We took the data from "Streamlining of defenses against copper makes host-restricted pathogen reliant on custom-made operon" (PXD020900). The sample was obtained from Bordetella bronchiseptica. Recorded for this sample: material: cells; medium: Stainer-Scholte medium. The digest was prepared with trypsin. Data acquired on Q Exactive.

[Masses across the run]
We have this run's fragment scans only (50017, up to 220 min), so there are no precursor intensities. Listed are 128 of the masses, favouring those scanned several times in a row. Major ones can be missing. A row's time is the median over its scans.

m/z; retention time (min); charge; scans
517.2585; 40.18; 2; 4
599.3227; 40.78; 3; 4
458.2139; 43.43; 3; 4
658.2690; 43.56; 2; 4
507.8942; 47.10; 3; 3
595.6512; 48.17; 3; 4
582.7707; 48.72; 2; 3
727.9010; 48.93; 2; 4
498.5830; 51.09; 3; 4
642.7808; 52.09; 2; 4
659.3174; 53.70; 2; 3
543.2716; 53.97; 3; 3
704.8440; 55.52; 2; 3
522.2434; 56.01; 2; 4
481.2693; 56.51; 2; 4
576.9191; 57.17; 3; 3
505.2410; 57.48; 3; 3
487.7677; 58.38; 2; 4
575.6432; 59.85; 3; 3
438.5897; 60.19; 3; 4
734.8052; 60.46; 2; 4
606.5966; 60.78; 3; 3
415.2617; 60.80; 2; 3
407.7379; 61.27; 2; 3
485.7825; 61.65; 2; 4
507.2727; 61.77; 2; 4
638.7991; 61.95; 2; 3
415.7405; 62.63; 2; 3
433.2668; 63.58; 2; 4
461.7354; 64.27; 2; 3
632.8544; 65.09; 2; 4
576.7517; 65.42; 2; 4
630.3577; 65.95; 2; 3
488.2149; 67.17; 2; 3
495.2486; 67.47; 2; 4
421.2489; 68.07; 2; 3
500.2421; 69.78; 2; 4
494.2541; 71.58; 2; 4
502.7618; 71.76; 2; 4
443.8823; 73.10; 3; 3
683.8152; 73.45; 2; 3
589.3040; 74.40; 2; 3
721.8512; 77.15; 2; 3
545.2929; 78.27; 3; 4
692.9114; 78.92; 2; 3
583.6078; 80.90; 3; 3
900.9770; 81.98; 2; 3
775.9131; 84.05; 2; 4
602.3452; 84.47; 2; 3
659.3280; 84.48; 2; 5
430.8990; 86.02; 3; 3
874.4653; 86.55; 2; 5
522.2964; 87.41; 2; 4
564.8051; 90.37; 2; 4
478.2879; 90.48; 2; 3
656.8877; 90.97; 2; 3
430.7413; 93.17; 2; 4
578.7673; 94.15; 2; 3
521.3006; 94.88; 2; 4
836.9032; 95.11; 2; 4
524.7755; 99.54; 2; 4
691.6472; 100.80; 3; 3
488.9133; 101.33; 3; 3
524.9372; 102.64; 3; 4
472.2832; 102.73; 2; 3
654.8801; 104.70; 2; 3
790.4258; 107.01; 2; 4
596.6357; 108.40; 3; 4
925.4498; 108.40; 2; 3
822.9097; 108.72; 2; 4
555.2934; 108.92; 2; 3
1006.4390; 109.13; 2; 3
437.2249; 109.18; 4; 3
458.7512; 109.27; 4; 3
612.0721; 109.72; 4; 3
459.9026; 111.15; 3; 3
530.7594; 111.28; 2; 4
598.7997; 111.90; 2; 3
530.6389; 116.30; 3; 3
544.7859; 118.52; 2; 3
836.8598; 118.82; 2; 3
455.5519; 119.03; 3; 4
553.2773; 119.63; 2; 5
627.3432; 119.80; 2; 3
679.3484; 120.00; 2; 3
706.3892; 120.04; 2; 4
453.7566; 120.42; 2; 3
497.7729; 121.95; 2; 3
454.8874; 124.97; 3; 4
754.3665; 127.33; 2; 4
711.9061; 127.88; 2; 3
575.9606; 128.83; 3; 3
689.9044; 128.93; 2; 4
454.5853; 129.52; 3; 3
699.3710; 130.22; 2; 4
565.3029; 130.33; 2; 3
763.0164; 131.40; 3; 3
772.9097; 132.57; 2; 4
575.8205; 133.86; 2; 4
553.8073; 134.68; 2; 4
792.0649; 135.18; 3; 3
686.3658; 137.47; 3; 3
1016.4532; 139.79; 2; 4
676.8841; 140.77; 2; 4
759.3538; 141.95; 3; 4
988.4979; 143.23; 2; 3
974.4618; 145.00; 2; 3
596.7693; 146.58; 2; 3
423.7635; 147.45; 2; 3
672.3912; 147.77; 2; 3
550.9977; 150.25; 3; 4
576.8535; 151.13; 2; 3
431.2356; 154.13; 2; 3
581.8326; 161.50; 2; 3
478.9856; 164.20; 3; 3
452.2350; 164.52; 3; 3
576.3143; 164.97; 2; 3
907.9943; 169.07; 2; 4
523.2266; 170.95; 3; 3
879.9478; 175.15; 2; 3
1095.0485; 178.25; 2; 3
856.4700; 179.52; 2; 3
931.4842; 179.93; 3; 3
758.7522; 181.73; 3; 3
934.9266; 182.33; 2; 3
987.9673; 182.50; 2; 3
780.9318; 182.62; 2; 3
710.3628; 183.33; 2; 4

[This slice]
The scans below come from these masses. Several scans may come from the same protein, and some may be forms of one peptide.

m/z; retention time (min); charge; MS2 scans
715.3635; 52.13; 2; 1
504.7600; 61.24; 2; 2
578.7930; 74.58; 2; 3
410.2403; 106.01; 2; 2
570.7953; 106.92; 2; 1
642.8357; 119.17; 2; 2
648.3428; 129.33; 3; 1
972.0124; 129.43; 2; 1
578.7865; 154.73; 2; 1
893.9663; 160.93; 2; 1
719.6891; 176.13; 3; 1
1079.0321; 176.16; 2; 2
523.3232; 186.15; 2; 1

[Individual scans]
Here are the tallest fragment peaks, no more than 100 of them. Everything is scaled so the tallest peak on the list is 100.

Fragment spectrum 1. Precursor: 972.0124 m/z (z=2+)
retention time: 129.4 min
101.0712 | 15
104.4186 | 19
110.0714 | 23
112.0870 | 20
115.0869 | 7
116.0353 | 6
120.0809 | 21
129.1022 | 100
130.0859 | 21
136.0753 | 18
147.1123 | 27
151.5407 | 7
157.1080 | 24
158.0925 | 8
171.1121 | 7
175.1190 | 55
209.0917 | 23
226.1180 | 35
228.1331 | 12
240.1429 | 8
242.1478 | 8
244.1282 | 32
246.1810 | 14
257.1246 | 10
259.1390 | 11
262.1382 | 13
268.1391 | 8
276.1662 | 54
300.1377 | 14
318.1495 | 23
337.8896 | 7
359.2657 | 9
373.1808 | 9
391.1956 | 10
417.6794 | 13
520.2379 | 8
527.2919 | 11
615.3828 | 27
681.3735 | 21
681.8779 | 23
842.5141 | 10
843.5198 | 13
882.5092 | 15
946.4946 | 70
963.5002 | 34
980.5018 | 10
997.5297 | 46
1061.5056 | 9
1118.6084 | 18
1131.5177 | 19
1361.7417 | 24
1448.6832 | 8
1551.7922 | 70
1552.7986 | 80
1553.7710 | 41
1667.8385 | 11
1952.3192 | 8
Possible identities: {"RQIELIEDGGTVVQETR": "90%"}
Source protein: Aspartyl/glutamyl-tRNA(Asn/Gln) amidotransferase subunit B (gatB, Q7WEV0)
Assignments: 101.0712 = immonium Q; 112.0870 = immonium R-NH3; 157.1080 = y1-H2O; 158.0925 = y1-NH3; 175.1190 = y1; 259.1390 = y2-NH3; 268.1391 = b2-NH3; 276.1662 = y2; 527.2919 = b4; 882.5092 = b7; 946.4946 = y9; 963.5002 = parent-NH3++; 980.5018 = b8-NH3; 997.5297 = b8; 1667.8385 = b15

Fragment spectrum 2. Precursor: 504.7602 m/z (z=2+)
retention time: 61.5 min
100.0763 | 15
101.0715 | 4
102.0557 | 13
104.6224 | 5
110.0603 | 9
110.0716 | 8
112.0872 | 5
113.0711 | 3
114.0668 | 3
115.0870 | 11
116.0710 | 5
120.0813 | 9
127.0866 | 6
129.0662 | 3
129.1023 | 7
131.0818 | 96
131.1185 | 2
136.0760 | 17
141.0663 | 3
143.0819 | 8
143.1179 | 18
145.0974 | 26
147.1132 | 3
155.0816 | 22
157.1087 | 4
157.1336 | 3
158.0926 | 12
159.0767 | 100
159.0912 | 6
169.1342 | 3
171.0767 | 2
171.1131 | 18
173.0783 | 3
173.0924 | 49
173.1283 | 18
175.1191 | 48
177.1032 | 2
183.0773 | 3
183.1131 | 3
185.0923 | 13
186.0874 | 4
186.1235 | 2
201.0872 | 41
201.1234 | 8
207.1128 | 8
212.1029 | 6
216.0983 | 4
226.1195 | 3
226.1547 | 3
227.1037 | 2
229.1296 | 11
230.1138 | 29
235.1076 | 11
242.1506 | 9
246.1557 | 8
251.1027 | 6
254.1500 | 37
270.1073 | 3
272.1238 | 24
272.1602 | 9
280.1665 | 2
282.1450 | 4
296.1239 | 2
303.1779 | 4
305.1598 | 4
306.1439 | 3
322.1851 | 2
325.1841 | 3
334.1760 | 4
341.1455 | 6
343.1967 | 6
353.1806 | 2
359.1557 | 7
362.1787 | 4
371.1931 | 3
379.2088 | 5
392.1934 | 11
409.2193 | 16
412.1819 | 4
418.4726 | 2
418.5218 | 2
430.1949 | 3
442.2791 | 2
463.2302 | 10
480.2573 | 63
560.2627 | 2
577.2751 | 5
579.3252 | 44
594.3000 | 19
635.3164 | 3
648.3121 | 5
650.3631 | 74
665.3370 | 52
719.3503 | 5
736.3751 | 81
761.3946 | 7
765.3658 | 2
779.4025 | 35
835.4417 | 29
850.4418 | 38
Possible identities: {"SAAEAVAYAR": "99%"}
Source protein: Aspartyl/glutamyl-tRNA(Asn/Gln) amidotransferase subunit B (gatB, Q7WEV0)
Assignments: 102.0557 = immonium E; 112.0872 = immonium R-NH3; 115.0870 = int(AA-CO); 131.0818 = a2; 136.0760 = immonium Y; 141.0663 = b2-H2O; 143.0819 = int(AA); 143.1179 = int(AV-CO); 157.1087 = y1-H2O; 158.0926 = y1-NH3; 159.0767 = b2; 171.1131 = int(AV); 175.1191 = y1; 183.0773 = int(AE-H2O); 201.0872 = int(AE); 207.1128 = int(AY-CO); 212.1029 = b3-H2O; 229.1296 = y2-NH3; 230.1138 = b3; 235.1076 = int(AY); 242.1506 = int(AVA); 246.1557 = y2; 272.1238 = int(AAE); 306.1439 = int(AYA); 334.1760 = int(VAY); 341.1455 = b4-H2O; 359.1557 = b4; 371.1931 = int(AEAV); 392.1934 = y3-NH3; 409.2193 = y3; 412.1819 = b5-H2O; 430.1949 = b5; 463.2302 = y4-NH3; 480.2573 = y4; 579.3252 = y5; 650.3631 = y6; 761.3946 = y7-H2O; 779.4025 = y7; 850.4418 = y8
Apparently also in the isolation window: ATVAANTGFR, 2+, precursor 504.27. Ions: 173.0924 = b2; 272.1602 = b3; 322.1851 = y2; 343.1967 = b4; 379.2088 = y3; 594.3000 = y5; 665.3370 = y6; 736.3751 = y7; 835.4417 = y8

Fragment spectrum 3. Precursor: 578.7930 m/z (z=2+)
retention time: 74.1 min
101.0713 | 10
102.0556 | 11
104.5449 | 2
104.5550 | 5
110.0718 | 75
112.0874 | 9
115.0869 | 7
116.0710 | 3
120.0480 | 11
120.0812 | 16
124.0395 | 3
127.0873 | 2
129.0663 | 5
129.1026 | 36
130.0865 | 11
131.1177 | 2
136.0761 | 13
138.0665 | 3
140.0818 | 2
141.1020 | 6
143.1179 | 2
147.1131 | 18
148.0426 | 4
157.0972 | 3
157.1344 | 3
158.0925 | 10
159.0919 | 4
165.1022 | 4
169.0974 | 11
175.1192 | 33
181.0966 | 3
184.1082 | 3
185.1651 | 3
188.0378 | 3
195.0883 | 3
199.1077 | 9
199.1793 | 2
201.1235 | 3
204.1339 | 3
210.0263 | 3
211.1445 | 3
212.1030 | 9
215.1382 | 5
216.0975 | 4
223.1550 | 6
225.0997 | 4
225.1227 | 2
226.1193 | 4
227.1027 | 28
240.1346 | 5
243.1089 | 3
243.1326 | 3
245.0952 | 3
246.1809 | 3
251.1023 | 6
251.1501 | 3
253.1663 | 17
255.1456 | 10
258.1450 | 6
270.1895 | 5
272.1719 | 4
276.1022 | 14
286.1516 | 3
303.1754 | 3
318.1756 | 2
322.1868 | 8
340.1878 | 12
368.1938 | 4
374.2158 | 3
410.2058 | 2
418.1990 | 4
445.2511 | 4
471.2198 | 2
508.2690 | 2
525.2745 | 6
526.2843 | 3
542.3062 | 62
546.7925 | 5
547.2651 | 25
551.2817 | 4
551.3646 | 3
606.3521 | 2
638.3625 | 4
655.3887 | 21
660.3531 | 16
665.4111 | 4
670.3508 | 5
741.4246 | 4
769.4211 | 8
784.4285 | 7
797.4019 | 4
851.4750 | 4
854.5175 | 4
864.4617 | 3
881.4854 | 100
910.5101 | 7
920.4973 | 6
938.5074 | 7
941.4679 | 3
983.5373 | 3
Possible identities: {"AGM(ox)PELPAAQR": "99%"}
Source protein: Aspartyl/glutamyl-tRNA(Asn/Gln) amidotransferase subunit B (gatB, Q7WEV0)
Assignments: 101.0713 = a2; 102.0556 = immonium E; 112.0874 = immonium R-NH3; 129.0663 = b2; 158.0925 = y1-NH3; 175.1192 = y1; 212.1030 = b3-CH4SO; 240.1346 = int(PAA); 276.1022 = b3; 286.1516 = y2-NH3; 303.1754 = y2; 340.1878 = int(PEL); 368.1938 = int(PAAQ); 374.2158 = y3; 445.2511 = y4; 525.2745 = y5-NH3; 542.3062 = y5; 546.7925 = parent-CH4SO++; 551.2817 = b6-CH4SO; 638.3625 = y6-NH3; 655.3887 = y6; 784.4285 = y7; 864.4617 = y8-NH3; 881.4854 = y8

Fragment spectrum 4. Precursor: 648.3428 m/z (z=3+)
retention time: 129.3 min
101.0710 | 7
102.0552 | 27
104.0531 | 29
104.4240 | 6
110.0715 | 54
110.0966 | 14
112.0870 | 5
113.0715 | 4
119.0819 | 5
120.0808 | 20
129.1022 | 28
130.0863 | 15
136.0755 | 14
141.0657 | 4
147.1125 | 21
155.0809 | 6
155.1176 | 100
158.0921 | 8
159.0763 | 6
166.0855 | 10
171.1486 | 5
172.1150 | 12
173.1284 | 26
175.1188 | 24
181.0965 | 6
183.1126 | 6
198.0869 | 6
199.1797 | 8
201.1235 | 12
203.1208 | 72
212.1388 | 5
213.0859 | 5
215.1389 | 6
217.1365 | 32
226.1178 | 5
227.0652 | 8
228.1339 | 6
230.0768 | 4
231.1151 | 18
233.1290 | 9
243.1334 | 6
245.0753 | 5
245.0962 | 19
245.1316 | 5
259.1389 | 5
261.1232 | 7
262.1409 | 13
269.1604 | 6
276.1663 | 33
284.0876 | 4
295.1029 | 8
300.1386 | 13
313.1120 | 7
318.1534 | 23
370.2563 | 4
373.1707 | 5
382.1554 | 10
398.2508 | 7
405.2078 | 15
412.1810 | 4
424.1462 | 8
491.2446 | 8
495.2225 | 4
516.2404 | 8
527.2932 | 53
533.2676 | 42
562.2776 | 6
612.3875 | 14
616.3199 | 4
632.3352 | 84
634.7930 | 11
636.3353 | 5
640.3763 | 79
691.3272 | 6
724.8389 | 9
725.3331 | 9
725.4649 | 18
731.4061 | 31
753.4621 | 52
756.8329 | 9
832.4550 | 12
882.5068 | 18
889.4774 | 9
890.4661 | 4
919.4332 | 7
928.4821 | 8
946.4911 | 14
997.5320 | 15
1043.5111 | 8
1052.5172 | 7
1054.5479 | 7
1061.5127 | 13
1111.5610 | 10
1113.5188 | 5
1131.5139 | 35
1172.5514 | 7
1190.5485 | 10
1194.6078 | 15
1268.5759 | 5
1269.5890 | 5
Same neutral mass as scan 1, at another charge and at about the same time. Shared peaks include scan 1's b4, b7, b8, y1, y2 and y9.
Possible identities: {"RQIELIEDGGTVVQETR": "99%"}
Source protein: Aspartyl/glutamyl-tRNA(Asn/Gln) amidotransferase subunit B (gatB, Q7WEV0)
Assignments: 101.0710 = immonium Q; 102.0552 = immonium E; 112.0870 = immonium R-NH3; 158.0921 = y1-NH3; 175.1188 = y1; 230.0768 = int(DGG); 259.1389 = y2-NH3; 276.1663 = y2; 370.2563 = a3; 398.2508 = b3; 405.2078 = y3; 516.2404 = y4-NH3; 527.2932 = b4; 533.2676 = y4; 632.3352 = y5; 640.3763 = b5; 725.4649 = a6; 731.4061 = y6; 753.4621 = b6; 832.4550 = y7; 882.5068 = b7; 889.4774 = y8; 928.4821 = y9-H2O; 946.4911 = y9; 997.5320 = b8; 1043.5111 = y10-H2O; 1054.5479 = b9; 1061.5127 = y10; 1111.5610 = b10; 1172.5514 = y11-H2O; 1190.5485 = y11; 1194.6078 = b11-H2O
Apparently also in the isolation window: VMSLPM(ox)HPDLDEATQDK, 3+, precursor 648.30. Ions: 147.1125 = y1; 231.1151 = b2; 262.1409 = y2; 491.2446 = y4; 691.3272 = y6; 919.4332 = y8; 1131.5139 = y10; 1268.5759 = y11

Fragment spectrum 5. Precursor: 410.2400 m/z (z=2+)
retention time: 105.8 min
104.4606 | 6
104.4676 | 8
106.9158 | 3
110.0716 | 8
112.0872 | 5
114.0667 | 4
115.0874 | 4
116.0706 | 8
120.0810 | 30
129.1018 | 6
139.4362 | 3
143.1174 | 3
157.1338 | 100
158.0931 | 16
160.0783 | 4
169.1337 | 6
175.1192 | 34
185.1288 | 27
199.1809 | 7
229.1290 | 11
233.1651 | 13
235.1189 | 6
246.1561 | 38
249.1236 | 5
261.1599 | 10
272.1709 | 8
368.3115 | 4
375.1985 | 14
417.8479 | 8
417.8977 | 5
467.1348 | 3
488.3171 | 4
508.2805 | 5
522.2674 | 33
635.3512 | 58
Possible identities: {"AILFEAR": "99%"}
Source protein: Aspartyl/glutamyl-tRNA(Asn/Gln) amidotransferase subunit B (gatB, Q7WEV0)
Assignments: 112.0872 = immonium R-NH3; 120.0810 = immonium F; 157.1338 = a2; 158.0931 = y1-NH3; 175.1192 = y1; 185.1288 = b2; 229.1290 = y2-NH3; 233.1651 = int(LF-CO); 246.1561 = y2; 261.1599 = int(LF); 375.1985 = y3; 522.2674 = y4; 635.3512 = y5

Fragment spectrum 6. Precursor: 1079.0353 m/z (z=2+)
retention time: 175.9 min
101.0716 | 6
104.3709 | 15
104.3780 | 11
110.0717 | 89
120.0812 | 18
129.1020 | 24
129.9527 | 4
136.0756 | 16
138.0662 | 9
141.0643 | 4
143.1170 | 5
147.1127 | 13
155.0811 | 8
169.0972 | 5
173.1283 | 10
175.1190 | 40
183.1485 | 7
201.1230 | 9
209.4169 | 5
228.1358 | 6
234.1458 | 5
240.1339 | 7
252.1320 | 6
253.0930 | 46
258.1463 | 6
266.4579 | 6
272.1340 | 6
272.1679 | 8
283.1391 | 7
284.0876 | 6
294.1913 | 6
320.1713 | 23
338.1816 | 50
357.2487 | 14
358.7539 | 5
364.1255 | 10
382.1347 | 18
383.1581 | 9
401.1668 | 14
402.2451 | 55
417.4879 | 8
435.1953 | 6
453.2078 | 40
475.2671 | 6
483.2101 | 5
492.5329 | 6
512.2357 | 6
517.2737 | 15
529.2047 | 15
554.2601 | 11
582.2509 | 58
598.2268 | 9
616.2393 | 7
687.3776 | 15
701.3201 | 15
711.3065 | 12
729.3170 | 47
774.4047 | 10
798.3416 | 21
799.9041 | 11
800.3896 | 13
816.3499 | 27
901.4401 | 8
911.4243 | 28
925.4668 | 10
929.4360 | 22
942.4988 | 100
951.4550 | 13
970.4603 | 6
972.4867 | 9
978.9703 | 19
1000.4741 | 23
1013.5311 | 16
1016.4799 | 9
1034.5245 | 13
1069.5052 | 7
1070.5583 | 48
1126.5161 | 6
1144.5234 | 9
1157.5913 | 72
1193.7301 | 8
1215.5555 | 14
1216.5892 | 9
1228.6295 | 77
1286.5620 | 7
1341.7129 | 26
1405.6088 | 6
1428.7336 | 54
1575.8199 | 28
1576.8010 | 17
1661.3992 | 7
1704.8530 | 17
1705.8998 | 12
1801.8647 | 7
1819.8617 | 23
Possible identities: {"SLHDEFSLASGAPASGIDLNR": "99%"}
Source protein: Aspartyl/glutamyl-tRNA(Asn/Gln) amidotransferase subunit B (gatB, Q7WEV0)
Assignments: 110.0717 = immonium H; 120.0812 = immonium F; 169.0972 = int(AP); 173.1283 = a2; 175.1190 = y1; 201.1230 = b2; 228.1358 = int(LN); 240.1339 = int(APA); 253.0930 = int(HD); 258.1463 = int(SGI); 272.1340 = y2-NH3; 320.1713 = b3-H2O; 338.1816 = b3; 364.1255 = int(HDE-H2O); 382.1347 = int(HDE); 402.2451 = y3; 435.1953 = b4-H2O; 453.2078 = b4; 517.2737 = y4; 529.2047 = int(HDEF); 554.2601 = a5; 582.2509 = b5; 687.3776 = y6; 701.3201 = a6; 711.3065 = b6-H2O; 729.3170 = b6; 774.4047 = y7; 798.3416 = b7-H2O; 816.3499 = b7; 901.4401 = y18-H2O++; 911.4243 = b8-H2O; 925.4668 = y9-NH3; 929.4360 = b8; 942.4988 = y9; 970.4603 = y19-NH3++; 978.9703 = y19++; 1000.4741 = b9; 1013.5311 = y10; 1069.5052 = b10-H2O; 1070.5583 = y11; 1126.5161 = b11-H2O; 1144.5234 = b11; 1157.5913 = y12; 1215.5555 = b12; 1228.6295 = y13; 1341.7129 = y14; 1428.7336 = y15; 1575.8199 = y16; 1704.8530 = y17; 1801.8647 = y18-H2O; 1819.8617 = y18

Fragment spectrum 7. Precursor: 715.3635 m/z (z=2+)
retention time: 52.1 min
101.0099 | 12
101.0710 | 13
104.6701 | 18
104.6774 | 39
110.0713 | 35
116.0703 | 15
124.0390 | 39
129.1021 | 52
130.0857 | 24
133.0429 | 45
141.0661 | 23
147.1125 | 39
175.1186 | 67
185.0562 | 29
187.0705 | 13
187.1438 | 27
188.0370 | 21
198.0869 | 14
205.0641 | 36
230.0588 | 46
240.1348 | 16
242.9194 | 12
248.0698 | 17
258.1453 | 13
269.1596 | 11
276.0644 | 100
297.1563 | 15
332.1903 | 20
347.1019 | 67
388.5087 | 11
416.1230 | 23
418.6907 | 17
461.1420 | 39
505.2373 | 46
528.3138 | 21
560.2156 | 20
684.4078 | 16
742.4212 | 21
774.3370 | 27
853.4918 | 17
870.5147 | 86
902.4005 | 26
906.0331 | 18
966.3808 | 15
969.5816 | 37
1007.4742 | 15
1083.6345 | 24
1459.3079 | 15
Possible identities: {"C(cam)DANVSVRPVGQK": "99%"}
Source protein: Aspartyl/glutamyl-tRNA(Asn/Gln) amidotransferase subunit B (gatB, Q7WEV0)
Assignments: 101.0710 = immonium Q; 129.1021 = y1-H2O; 130.0857 = y1-NH3; 133.0429 = a1; 147.1125 = y1; 187.0705 = int(DA); 248.0698 = a2; 258.1453 = y2-NH3; 276.0644 = b2; 332.1903 = y3; 347.1019 = b3; 461.1420 = b4; 528.3138 = y5; 560.2156 = b5; 684.4078 = y6; 853.4918 = y8-NH3; 870.5147 = y8; 902.4005 = b8; 969.5816 = y9; 1083.6345 = y10

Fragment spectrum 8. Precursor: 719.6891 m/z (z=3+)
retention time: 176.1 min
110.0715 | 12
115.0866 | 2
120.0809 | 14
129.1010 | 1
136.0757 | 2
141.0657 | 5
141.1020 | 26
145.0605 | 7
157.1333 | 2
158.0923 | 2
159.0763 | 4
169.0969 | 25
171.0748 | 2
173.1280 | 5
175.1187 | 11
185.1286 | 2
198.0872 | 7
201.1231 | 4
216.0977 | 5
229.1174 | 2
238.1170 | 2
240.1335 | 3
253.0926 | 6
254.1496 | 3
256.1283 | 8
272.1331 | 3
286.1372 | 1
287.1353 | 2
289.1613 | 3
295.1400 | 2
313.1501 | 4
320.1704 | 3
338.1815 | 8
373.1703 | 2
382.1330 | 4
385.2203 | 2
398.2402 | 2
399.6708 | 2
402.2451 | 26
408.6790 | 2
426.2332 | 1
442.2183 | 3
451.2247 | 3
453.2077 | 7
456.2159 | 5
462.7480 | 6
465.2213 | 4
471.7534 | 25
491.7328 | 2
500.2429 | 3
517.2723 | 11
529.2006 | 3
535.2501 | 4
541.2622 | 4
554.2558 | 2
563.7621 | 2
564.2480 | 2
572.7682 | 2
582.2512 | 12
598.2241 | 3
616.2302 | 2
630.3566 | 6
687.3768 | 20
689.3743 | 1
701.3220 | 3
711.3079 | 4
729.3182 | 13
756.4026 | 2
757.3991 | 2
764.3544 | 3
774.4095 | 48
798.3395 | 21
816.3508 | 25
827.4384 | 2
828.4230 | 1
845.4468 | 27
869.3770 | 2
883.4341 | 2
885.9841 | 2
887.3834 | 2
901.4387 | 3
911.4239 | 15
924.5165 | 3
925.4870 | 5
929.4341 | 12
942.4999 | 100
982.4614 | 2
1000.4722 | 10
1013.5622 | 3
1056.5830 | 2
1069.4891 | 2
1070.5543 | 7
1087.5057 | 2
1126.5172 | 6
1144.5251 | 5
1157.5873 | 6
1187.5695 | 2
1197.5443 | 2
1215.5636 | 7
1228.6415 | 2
The same neutral mass as scan 6, in a different charge state and at about the same time. The peaks in common include that scan's y1, y3, y4, y6, y7, y9, y11 and y12.
Possible identities: {"SLHDEFSLASGAPASGIDLNR": "99%"}
Source protein: Aspartyl/glutamyl-tRNA(Asn/Gln) amidotransferase subunit B (gatB, Q7WEV0)
Assignments: 110.0715 = immonium H; 120.0809 = immonium F; 141.0657 = int(AS-H2O); 141.1020 = int(AP-CO); 145.0605 = int(SG); 157.1333 = int(LA-CO); 158.0923 = y1-NH3; 159.0763 = int(AS); 169.0969 = int(AP); 173.1280 = a2; 175.1187 = y1; 185.1286 = int(LA); 198.0872 = int(ASG-H2O); 201.1231 = b2; 216.0977 = int(ASG); 229.1174 = int(ID); 238.1170 = int(PAS-H2O); 240.1335 = int(APA); 253.0926 = int(HD); 256.1283 = int(PAS); 272.1331 = y2-NH3; 286.1372 = int(GID); 287.1353 = int(ASGA); 289.1613 = y2; 313.1501 = int(SGAP); 320.1704 = b3-H2O; 338.1815 = b3; 373.1703 = int(SGID); 382.1330 = int(HDE); 385.2203 = y3-NH3; 399.6708 = b7-H2O++; 402.2451 = y3; 408.6790 = b7++; 426.2332 = int(PASGI); 453.2077 = b4; 456.2159 = b8-H2O++; 462.7480 = y9-H2O++; 465.2213 = b8++; 471.7534 = y9++; 491.7328 = b9-H2O++; 500.2429 = y4-NH3; 517.2723 = y4; 529.2006 = int(HDEF); 535.2501 = b10-H2O++; 541.2622 = int(PASGID); 554.2558 = a5; 563.7621 = b11-H2O++; 572.7682 = b11++; 582.2512 = b5; 630.3566 = y5; 687.3768 = y6; 701.3220 = a6; 711.3079 = b6-H2O; 729.3182 = b6; 756.4026 = y7-H2O; 764.3544 = b16++; 774.4095 = y7; 798.3395 = b7-H2O; 816.3508 = b7; 827.4384 = y8-H2O; 828.4230 = y8-NH3; 845.4468 = y8; 901.4387 = y18-H2O++; 911.4239 = b8-H2O; 929.4341 = b8; 942.4999 = y9; 982.4614 = b9-H2O; 1000.4722 = b9; 1069.4891 = b10-H2O; 1070.5543 = y11; 1087.5057 = b10; 1126.5172 = b11-H2O; 1144.5251 = b11; 1157.5873 = y12; 1187.5695 = a12; 1197.5443 = b12-H2O; 1215.5636 = b12

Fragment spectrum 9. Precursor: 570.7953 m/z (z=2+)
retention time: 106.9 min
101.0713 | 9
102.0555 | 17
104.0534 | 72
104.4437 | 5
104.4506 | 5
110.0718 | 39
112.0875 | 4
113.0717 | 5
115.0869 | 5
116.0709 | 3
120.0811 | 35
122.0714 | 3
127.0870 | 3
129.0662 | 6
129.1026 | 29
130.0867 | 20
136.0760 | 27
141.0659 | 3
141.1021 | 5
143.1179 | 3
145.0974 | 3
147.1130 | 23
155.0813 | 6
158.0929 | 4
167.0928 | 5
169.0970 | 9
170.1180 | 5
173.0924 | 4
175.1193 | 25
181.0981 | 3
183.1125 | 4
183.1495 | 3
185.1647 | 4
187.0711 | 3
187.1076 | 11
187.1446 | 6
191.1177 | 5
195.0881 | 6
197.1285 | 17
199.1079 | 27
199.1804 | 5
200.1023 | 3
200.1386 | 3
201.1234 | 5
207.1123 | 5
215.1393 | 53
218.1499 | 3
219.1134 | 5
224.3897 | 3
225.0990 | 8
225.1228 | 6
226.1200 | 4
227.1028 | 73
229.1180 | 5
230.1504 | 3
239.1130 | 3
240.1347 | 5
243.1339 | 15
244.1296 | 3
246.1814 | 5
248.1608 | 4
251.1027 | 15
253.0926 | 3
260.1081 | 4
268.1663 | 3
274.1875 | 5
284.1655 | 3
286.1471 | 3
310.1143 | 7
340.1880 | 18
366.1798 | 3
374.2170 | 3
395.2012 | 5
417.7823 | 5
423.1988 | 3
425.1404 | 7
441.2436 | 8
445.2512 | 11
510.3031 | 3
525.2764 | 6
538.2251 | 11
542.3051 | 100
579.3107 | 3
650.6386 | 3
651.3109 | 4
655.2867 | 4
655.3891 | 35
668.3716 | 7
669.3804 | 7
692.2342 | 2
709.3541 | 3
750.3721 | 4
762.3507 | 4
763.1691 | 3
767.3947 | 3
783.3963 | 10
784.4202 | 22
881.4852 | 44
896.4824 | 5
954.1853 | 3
Compared with scan 3, this peptide measures about 16.00 Da lighter. The peaks in common include scan 3's b2, y1, y3, y4, y5, y6 and y8. Moved by the same mass: that scan's b3 to 260.1081.
Possible identities: {"AGMPELPAAQR": "99%"}
Source protein: Aspartyl/glutamyl-tRNA(Asn/Gln) amidotransferase subunit B (gatB, Q7WEV0)
Assignments: 101.0713 = a2; 102.0555 = immonium E; 104.0534 = immonium M; 112.0875 = immonium R-NH3; 129.0662 = b2; 158.0929 = y1-NH3; 175.1193 = y1; 240.1347 = int(PAA); 260.1081 = b3; 286.1471 = y2-NH3; 340.1880 = int(PEL); 374.2170 = y3; 441.2436 = y8++; 445.2512 = y4; 525.2764 = y5-NH3; 542.3051 = y5; 579.3107 = int(PELPAA); 655.3891 = y6; 767.3947 = y7-NH3; 881.4852 = y8

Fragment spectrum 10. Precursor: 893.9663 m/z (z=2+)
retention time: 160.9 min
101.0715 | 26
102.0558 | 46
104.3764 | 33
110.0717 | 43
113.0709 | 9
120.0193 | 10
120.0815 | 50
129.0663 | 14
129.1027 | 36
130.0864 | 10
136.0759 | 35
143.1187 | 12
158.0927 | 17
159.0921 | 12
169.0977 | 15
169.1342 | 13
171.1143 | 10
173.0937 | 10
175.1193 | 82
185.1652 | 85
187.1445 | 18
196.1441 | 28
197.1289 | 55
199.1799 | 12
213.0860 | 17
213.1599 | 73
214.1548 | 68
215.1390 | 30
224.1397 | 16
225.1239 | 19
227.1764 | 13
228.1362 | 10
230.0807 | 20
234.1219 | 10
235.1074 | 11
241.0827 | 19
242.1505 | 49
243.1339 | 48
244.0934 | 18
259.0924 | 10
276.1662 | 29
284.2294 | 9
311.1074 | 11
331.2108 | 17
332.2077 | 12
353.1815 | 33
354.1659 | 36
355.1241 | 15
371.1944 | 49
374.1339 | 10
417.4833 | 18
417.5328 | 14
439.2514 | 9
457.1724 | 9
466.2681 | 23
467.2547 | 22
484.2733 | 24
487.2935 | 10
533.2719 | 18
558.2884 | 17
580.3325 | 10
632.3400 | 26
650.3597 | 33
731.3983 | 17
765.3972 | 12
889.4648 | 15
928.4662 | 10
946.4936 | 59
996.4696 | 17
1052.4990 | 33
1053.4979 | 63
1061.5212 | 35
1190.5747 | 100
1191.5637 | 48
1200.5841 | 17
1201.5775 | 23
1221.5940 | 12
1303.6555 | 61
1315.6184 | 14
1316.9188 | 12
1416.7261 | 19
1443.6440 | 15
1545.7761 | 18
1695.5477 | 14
Compared with scan 4, this peptide measures about 156.09 Da lighter. Recurring here: that scan's y2, y4, y5, y6, y8, y9, y10 and y11. Shifted by that mass: that scan's b4 to 371.1944 (b3 here).
Possible identities: {"QIELIEDGGTVVQETR": "99%"}
Source protein: Aspartyl/glutamyl-tRNA(Asn/Gln) amidotransferase subunit B (gatB, Q7WEV0)
Assignments: 101.0715 = a1; 102.0558 = immonium E; 158.0927 = y1-NH3; 175.1193 = y1; 199.1799 = int(LI-CO); 214.1548 = a2; 215.1390 = int(IE-CO); 224.1397 = b2-H2O; 225.1239 = b2-NH3; 227.1764 = int(LI); 228.1362 = int(VQ); 242.1505 = b2; 243.1339 = int(IE); 276.1662 = y2; 353.1815 = b3-H2O; 354.1659 = b3-NH3; 371.1944 = b3; 466.2681 = b4-H2O; 467.2547 = b4-NH3; 484.2733 = b4; 533.2719 = y4; 580.3325 = b5-NH3; 632.3400 = y5; 731.3983 = y6; 889.4648 = y8; 928.4662 = y9-H2O; 946.4936 = y9; 1061.5212 = y10; 1190.5747 = y11; 1303.6555 = y12; 1416.7261 = y13; 1545.7761 = y14

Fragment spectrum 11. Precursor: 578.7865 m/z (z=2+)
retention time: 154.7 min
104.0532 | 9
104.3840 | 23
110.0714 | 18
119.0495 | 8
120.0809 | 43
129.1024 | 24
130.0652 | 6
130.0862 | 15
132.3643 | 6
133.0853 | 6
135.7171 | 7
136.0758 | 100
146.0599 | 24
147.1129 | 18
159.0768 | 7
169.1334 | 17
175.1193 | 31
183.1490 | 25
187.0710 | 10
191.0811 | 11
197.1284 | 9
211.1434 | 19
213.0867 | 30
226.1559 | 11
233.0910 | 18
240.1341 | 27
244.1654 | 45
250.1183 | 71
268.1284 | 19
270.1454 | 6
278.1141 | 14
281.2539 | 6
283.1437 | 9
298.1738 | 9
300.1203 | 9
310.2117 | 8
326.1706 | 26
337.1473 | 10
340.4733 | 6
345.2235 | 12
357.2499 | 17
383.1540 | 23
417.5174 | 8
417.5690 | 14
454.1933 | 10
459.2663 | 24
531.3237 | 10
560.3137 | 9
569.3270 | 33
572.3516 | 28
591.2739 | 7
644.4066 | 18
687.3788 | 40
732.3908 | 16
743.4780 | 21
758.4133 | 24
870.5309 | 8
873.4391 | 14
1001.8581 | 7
Possible identities: {"NYFYPDLPK": "99%"}
Source protein: Aspartyl/glutamyl-tRNA(Asn/Gln) amidotransferase subunit B (gatB, Q7WEV0)
Assignments: 120.0809 = immonium F; 129.1024 = y1-H2O; 130.0862 = y1-NH3; 136.0758 = immonium Y; 147.1129 = y1; 226.1559 = y2-H2O; 244.1654 = y2; 250.1183 = a2; 278.1141 = b2; 326.1706 = int(PDL); 357.2499 = y3; 569.3270 = y5; 732.3908 = y6

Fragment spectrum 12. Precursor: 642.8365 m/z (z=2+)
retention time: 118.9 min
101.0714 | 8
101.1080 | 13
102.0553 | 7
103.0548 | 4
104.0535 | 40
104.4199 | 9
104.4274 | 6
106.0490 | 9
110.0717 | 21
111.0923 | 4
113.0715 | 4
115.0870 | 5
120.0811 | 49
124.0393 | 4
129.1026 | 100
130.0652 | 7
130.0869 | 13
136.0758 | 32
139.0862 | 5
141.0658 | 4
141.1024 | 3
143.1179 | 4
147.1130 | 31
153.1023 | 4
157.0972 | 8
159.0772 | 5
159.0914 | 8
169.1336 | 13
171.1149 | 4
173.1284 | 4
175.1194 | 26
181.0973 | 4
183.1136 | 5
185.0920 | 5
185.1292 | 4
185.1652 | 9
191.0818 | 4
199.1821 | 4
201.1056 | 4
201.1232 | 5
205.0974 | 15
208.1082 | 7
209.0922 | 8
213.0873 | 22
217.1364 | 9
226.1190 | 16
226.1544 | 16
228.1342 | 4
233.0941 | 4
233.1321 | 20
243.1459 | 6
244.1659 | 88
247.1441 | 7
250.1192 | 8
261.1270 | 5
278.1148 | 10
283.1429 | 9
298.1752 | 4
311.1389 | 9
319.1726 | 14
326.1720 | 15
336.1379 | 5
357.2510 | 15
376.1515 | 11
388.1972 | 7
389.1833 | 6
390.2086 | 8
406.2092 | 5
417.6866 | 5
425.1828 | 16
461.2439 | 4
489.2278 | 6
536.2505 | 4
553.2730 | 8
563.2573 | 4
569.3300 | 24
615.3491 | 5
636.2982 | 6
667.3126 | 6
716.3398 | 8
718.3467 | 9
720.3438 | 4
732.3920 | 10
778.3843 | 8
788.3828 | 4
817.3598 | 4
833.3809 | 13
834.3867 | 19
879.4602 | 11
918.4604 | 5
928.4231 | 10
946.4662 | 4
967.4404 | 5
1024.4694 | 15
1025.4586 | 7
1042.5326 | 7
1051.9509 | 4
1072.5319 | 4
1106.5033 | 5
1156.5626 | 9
Against scan 11, this peptide measures about 128.10 Da heavier. Recurring here: that scan's y1, y2, y3, y5 and y6. Shifted by that mass: that scan's b2 to 406.2092 (b3 here).
Possible identities: {"KNYFYPDLPK": "99%"}
Source protein: Aspartyl/glutamyl-tRNA(Asn/Gln) amidotransferase subunit B (gatB, Q7WEV0)
Assignments: 101.1080 = a1; 120.0811 = immonium F; 129.1026 = y1-H2O; 130.0869 = y1-NH3; 136.0758 = immonium Y; 147.1130 = y1; 226.1190 = b2-NH3; 226.1544 = y2-H2O; 243.1459 = b2; 244.1659 = y2; 326.1720 = int(PDL); 357.2510 = y3; 376.1515 = int(YPD); 388.1972 = b3-H2O; 389.1833 = b3-NH3; 406.2092 = b3; 425.1828 = int(NYF); 536.2505 = b4-NH3; 553.2730 = b4; 569.3300 = y5; 716.3398 = b5; 732.3920 = y6; 879.4602 = y7; 928.4231 = b7; 1024.4694 = b8-NH3; 1042.5326 = y8; 1156.5626 = y9

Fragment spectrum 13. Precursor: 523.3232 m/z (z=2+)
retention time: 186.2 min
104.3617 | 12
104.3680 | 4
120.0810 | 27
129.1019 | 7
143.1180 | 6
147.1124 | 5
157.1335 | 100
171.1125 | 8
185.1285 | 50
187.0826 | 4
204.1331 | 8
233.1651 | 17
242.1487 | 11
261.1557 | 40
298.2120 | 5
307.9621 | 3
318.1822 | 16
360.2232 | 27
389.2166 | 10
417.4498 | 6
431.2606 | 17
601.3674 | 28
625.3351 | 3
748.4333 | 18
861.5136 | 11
Possible identities: {"AILFGLAVGGK": "99%"}
Source protein: Aspartyl/glutamyl-tRNA(Asn/Gln) amidotransferase subunit B (gatB, Q7WEV0)
Assignments: 120.0810 = immonium F; 129.1019 = y1-H2O; 143.1180 = int(GL-CO); 147.1124 = y1; 157.1335 = a2; 171.1125 = int(GL); 185.1285 = b2; 204.1331 = y2; 242.1487 = int(GLA); 261.1557 = y3; 298.2120 = b3; 318.1822 = int(LFG); 360.2232 = y4; 389.2166 = int(FGLA); 431.2606 = y5; 601.3674 = y7; 748.4333 = y8; 861.5136 = y9

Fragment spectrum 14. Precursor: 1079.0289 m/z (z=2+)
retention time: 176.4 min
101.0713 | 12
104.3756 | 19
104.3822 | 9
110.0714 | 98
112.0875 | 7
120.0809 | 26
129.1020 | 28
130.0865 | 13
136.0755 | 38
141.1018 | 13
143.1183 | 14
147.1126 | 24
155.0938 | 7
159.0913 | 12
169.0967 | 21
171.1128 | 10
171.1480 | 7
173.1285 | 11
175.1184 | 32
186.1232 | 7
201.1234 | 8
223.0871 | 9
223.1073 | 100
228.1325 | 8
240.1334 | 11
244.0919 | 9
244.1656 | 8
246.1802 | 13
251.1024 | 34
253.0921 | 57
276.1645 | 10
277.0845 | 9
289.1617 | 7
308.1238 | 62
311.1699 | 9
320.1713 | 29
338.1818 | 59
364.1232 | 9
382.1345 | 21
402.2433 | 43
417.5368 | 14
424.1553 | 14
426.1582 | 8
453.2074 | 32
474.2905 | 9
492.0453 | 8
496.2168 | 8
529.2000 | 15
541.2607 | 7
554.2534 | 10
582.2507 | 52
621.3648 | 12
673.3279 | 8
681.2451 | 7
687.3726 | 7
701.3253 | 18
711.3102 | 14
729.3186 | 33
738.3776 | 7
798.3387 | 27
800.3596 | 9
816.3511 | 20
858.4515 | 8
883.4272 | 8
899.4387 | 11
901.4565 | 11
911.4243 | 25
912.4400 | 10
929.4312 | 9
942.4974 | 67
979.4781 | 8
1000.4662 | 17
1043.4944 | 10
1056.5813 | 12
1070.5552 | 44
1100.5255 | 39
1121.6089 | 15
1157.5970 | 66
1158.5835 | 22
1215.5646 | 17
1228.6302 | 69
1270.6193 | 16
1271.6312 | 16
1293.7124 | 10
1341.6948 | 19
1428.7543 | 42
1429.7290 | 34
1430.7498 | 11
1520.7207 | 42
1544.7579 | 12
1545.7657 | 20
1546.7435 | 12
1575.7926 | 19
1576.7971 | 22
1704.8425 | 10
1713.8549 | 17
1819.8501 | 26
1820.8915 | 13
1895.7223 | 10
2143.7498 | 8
Same neutral mass as scan 8, in a different charge state and at about the same time. The peaks in common include that scan's b12, y1, y2, y3, y6, y9, y11 and y12.
Possible identities: {"SLHDEFSLASGAPASGIDLNR": "99%"}
Source protein: Aspartyl/glutamyl-tRNA(Asn/Gln) amidotransferase subunit B (gatB, Q7WEV0)
Assignments: 110.0714 = immonium H; 112.0875 = immonium R-NH3; 120.0809 = immonium F; 141.1018 = int(AP-CO); 143.1183 = int(GI-CO); 169.0967 = int(AP); 171.1128 = int(GI); 173.1285 = a2; 175.1184 = y1; 201.1234 = b2; 228.1325 = int(LN); 240.1334 = int(APA); 253.0921 = int(HD); 289.1617 = y2; 320.1713 = b3-H2O; 338.1818 = b3; 364.1232 = int(HDE-H2O); 382.1345 = int(HDE); 402.2433 = y3; 453.2074 = b4; 529.2000 = int(HDEF); 541.2607 = int(PASGID); 554.2534 = a5; 582.2507 = b5; 687.3726 = y6; 701.3253 = a6; 711.3102 = b6-H2O; 729.3186 = b6; 798.3387 = b7-H2O; 816.3511 = b7; 911.4243 = b8-H2O; 929.4312 = b8; 942.4974 = y9; 1000.4662 = b9; 1070.5552 = y11; 1157.5970 = y12; 1215.5646 = b12; 1228.6302 = y13; 1341.6948 = y14; 1428.7543 = y15; 1575.7926 = y16; 1576.7971 = y16 iso1; 1704.8425 = y17; 1819.8501 = y18

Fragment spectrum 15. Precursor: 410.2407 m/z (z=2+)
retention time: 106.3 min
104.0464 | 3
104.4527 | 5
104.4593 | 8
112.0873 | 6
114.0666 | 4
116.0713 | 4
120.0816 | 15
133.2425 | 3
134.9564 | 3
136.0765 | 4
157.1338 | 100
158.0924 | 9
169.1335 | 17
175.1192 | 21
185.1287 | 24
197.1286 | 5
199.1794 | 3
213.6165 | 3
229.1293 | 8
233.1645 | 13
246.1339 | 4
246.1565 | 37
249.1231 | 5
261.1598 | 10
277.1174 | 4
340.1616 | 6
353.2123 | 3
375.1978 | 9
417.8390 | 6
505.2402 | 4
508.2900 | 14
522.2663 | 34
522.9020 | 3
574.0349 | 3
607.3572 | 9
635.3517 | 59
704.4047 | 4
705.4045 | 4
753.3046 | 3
The same precursor as scan 5. Recurring here: scan 5's b2, y1, y2, y3, y4 and y5.
Possible identities: {"AILFEAR": "99%"}
Source protein: Aspartyl/glutamyl-tRNA(Asn/Gln) amidotransferase subunit B (gatB, Q7WEV0)
Assignments: 112.0873 = immonium R-NH3; 120.0816 = immonium F; 157.1338 = a2; 158.0924 = y1-NH3; 175.1192 = y1; 185.1287 = b2; 229.1293 = y2-NH3; 233.1645 = int(LF-CO); 246.1565 = y2; 249.1231 = int(FE-CO); 261.1598 = int(LF); 277.1174 = int(FE); 375.1978 = y3; 505.2402 = y4-NH3; 522.2663 = y4; 635.3517 = y5

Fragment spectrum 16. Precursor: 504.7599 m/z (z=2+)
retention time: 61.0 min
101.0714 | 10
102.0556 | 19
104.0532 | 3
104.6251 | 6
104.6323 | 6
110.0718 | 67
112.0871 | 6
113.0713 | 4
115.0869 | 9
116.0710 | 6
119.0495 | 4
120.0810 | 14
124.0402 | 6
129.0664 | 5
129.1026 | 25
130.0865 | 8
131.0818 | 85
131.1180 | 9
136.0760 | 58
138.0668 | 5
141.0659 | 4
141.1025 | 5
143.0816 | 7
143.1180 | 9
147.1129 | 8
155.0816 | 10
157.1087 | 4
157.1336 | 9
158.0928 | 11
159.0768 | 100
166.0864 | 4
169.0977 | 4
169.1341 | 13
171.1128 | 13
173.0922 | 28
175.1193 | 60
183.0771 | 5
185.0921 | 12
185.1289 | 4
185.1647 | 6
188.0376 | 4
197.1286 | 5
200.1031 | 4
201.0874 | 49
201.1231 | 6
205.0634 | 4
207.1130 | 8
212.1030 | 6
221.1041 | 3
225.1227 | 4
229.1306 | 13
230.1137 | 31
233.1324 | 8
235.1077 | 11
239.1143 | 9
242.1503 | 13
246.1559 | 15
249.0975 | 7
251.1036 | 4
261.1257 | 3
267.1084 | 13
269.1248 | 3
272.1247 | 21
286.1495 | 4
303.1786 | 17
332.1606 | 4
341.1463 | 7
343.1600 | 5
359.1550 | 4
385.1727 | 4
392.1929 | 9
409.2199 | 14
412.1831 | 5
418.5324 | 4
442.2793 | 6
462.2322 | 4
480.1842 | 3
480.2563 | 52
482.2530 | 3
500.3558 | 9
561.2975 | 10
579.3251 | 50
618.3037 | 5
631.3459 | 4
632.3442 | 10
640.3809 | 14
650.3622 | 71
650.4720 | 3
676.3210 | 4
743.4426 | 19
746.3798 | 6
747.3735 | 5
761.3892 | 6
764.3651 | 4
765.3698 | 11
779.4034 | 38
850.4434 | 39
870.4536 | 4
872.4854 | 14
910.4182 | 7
The same precursor as scan 2. Shared peaks include that scan's y1, y2, y3, y4, y5, y6, y7 and y8.
Possible identities: {"SAAEAVAYAR": "99%"}
Source protein: Aspartyl/glutamyl-tRNA(Asn/Gln) amidotransferase subunit B (gatB, Q7WEV0)
Assignments: 102.0556 = immonium E; 112.0871 = immonium R-NH3; 115.0869 = int(AA-CO); 131.0818 = a2; 136.0760 = immonium Y; 141.0659 = b2-H2O; 143.0816 = int(AA); 143.1180 = int(AV-CO); 157.1087 = y1-H2O; 158.0928 = y1-NH3; 159.0768 = b2; 171.1128 = int(AV); 173.0922 = int(AE-CO); 175.1193 = y1; 183.0771 = int(AE-H2O); 201.0874 = int(AE); 207.1130 = int(AY-CO); 212.1030 = b3-H2O; 229.1306 = y2-NH3; 230.1137 = b3; 235.1077 = int(AY); 242.1503 = int(AVA); 246.1559 = y2; 272.1247 = int(AAE); 341.1463 = b4-H2O; 343.1600 = int(AAEA); 359.1550 = b4; 392.1929 = y3-NH3; 409.2199 = y3; 412.1831 = b5-H2O; 480.2563 = y4; 579.3251 = y5; 650.3622 = y6; 761.3892 = y7-H2O; 779.4034 = y7; 850.4434 = y8

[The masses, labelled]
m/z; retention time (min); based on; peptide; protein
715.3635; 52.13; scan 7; C(cam)DANVSVRPVGQK; gatB
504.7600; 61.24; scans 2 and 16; SAAEAVAYAR; gatB
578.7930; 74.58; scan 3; AGM(ox)PELPAAQR; gatB
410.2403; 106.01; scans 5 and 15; AILFEAR; gatB
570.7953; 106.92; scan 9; AGMPELPAAQR; gatB
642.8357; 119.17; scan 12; KNYFYPDLPK; gatB
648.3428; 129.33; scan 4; RQIELIEDGGTVVQETR; gatB
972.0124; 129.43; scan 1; RQIELIEDGGTVVQETR; gatB
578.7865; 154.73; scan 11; NYFYPDLPK; gatB
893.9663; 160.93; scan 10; QIELIEDGGTVVQETR; gatB
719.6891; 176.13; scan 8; SLHDEFSLASGAPASGIDLNR; gatB
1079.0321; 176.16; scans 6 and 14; SLHDEFSLASGAPASGIDLNR; gatB
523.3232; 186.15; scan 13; AILFGLAVGGK; gatB

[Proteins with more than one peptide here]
- Scans 1, 2, 3, 4, 5, 6, 7, 8, 9, 10, 11, 12, 13, 14, 15 and 16: 10 peptides of Aspartyl/glutamyl-tRNA(Asn/Gln) amidotransferase subunit B (gatB, Q7WEV0). These scans cover residues 59-69, 79-88, 130-150, 166-175, 198-210, 230-253 and 297-307 of its 484 residues.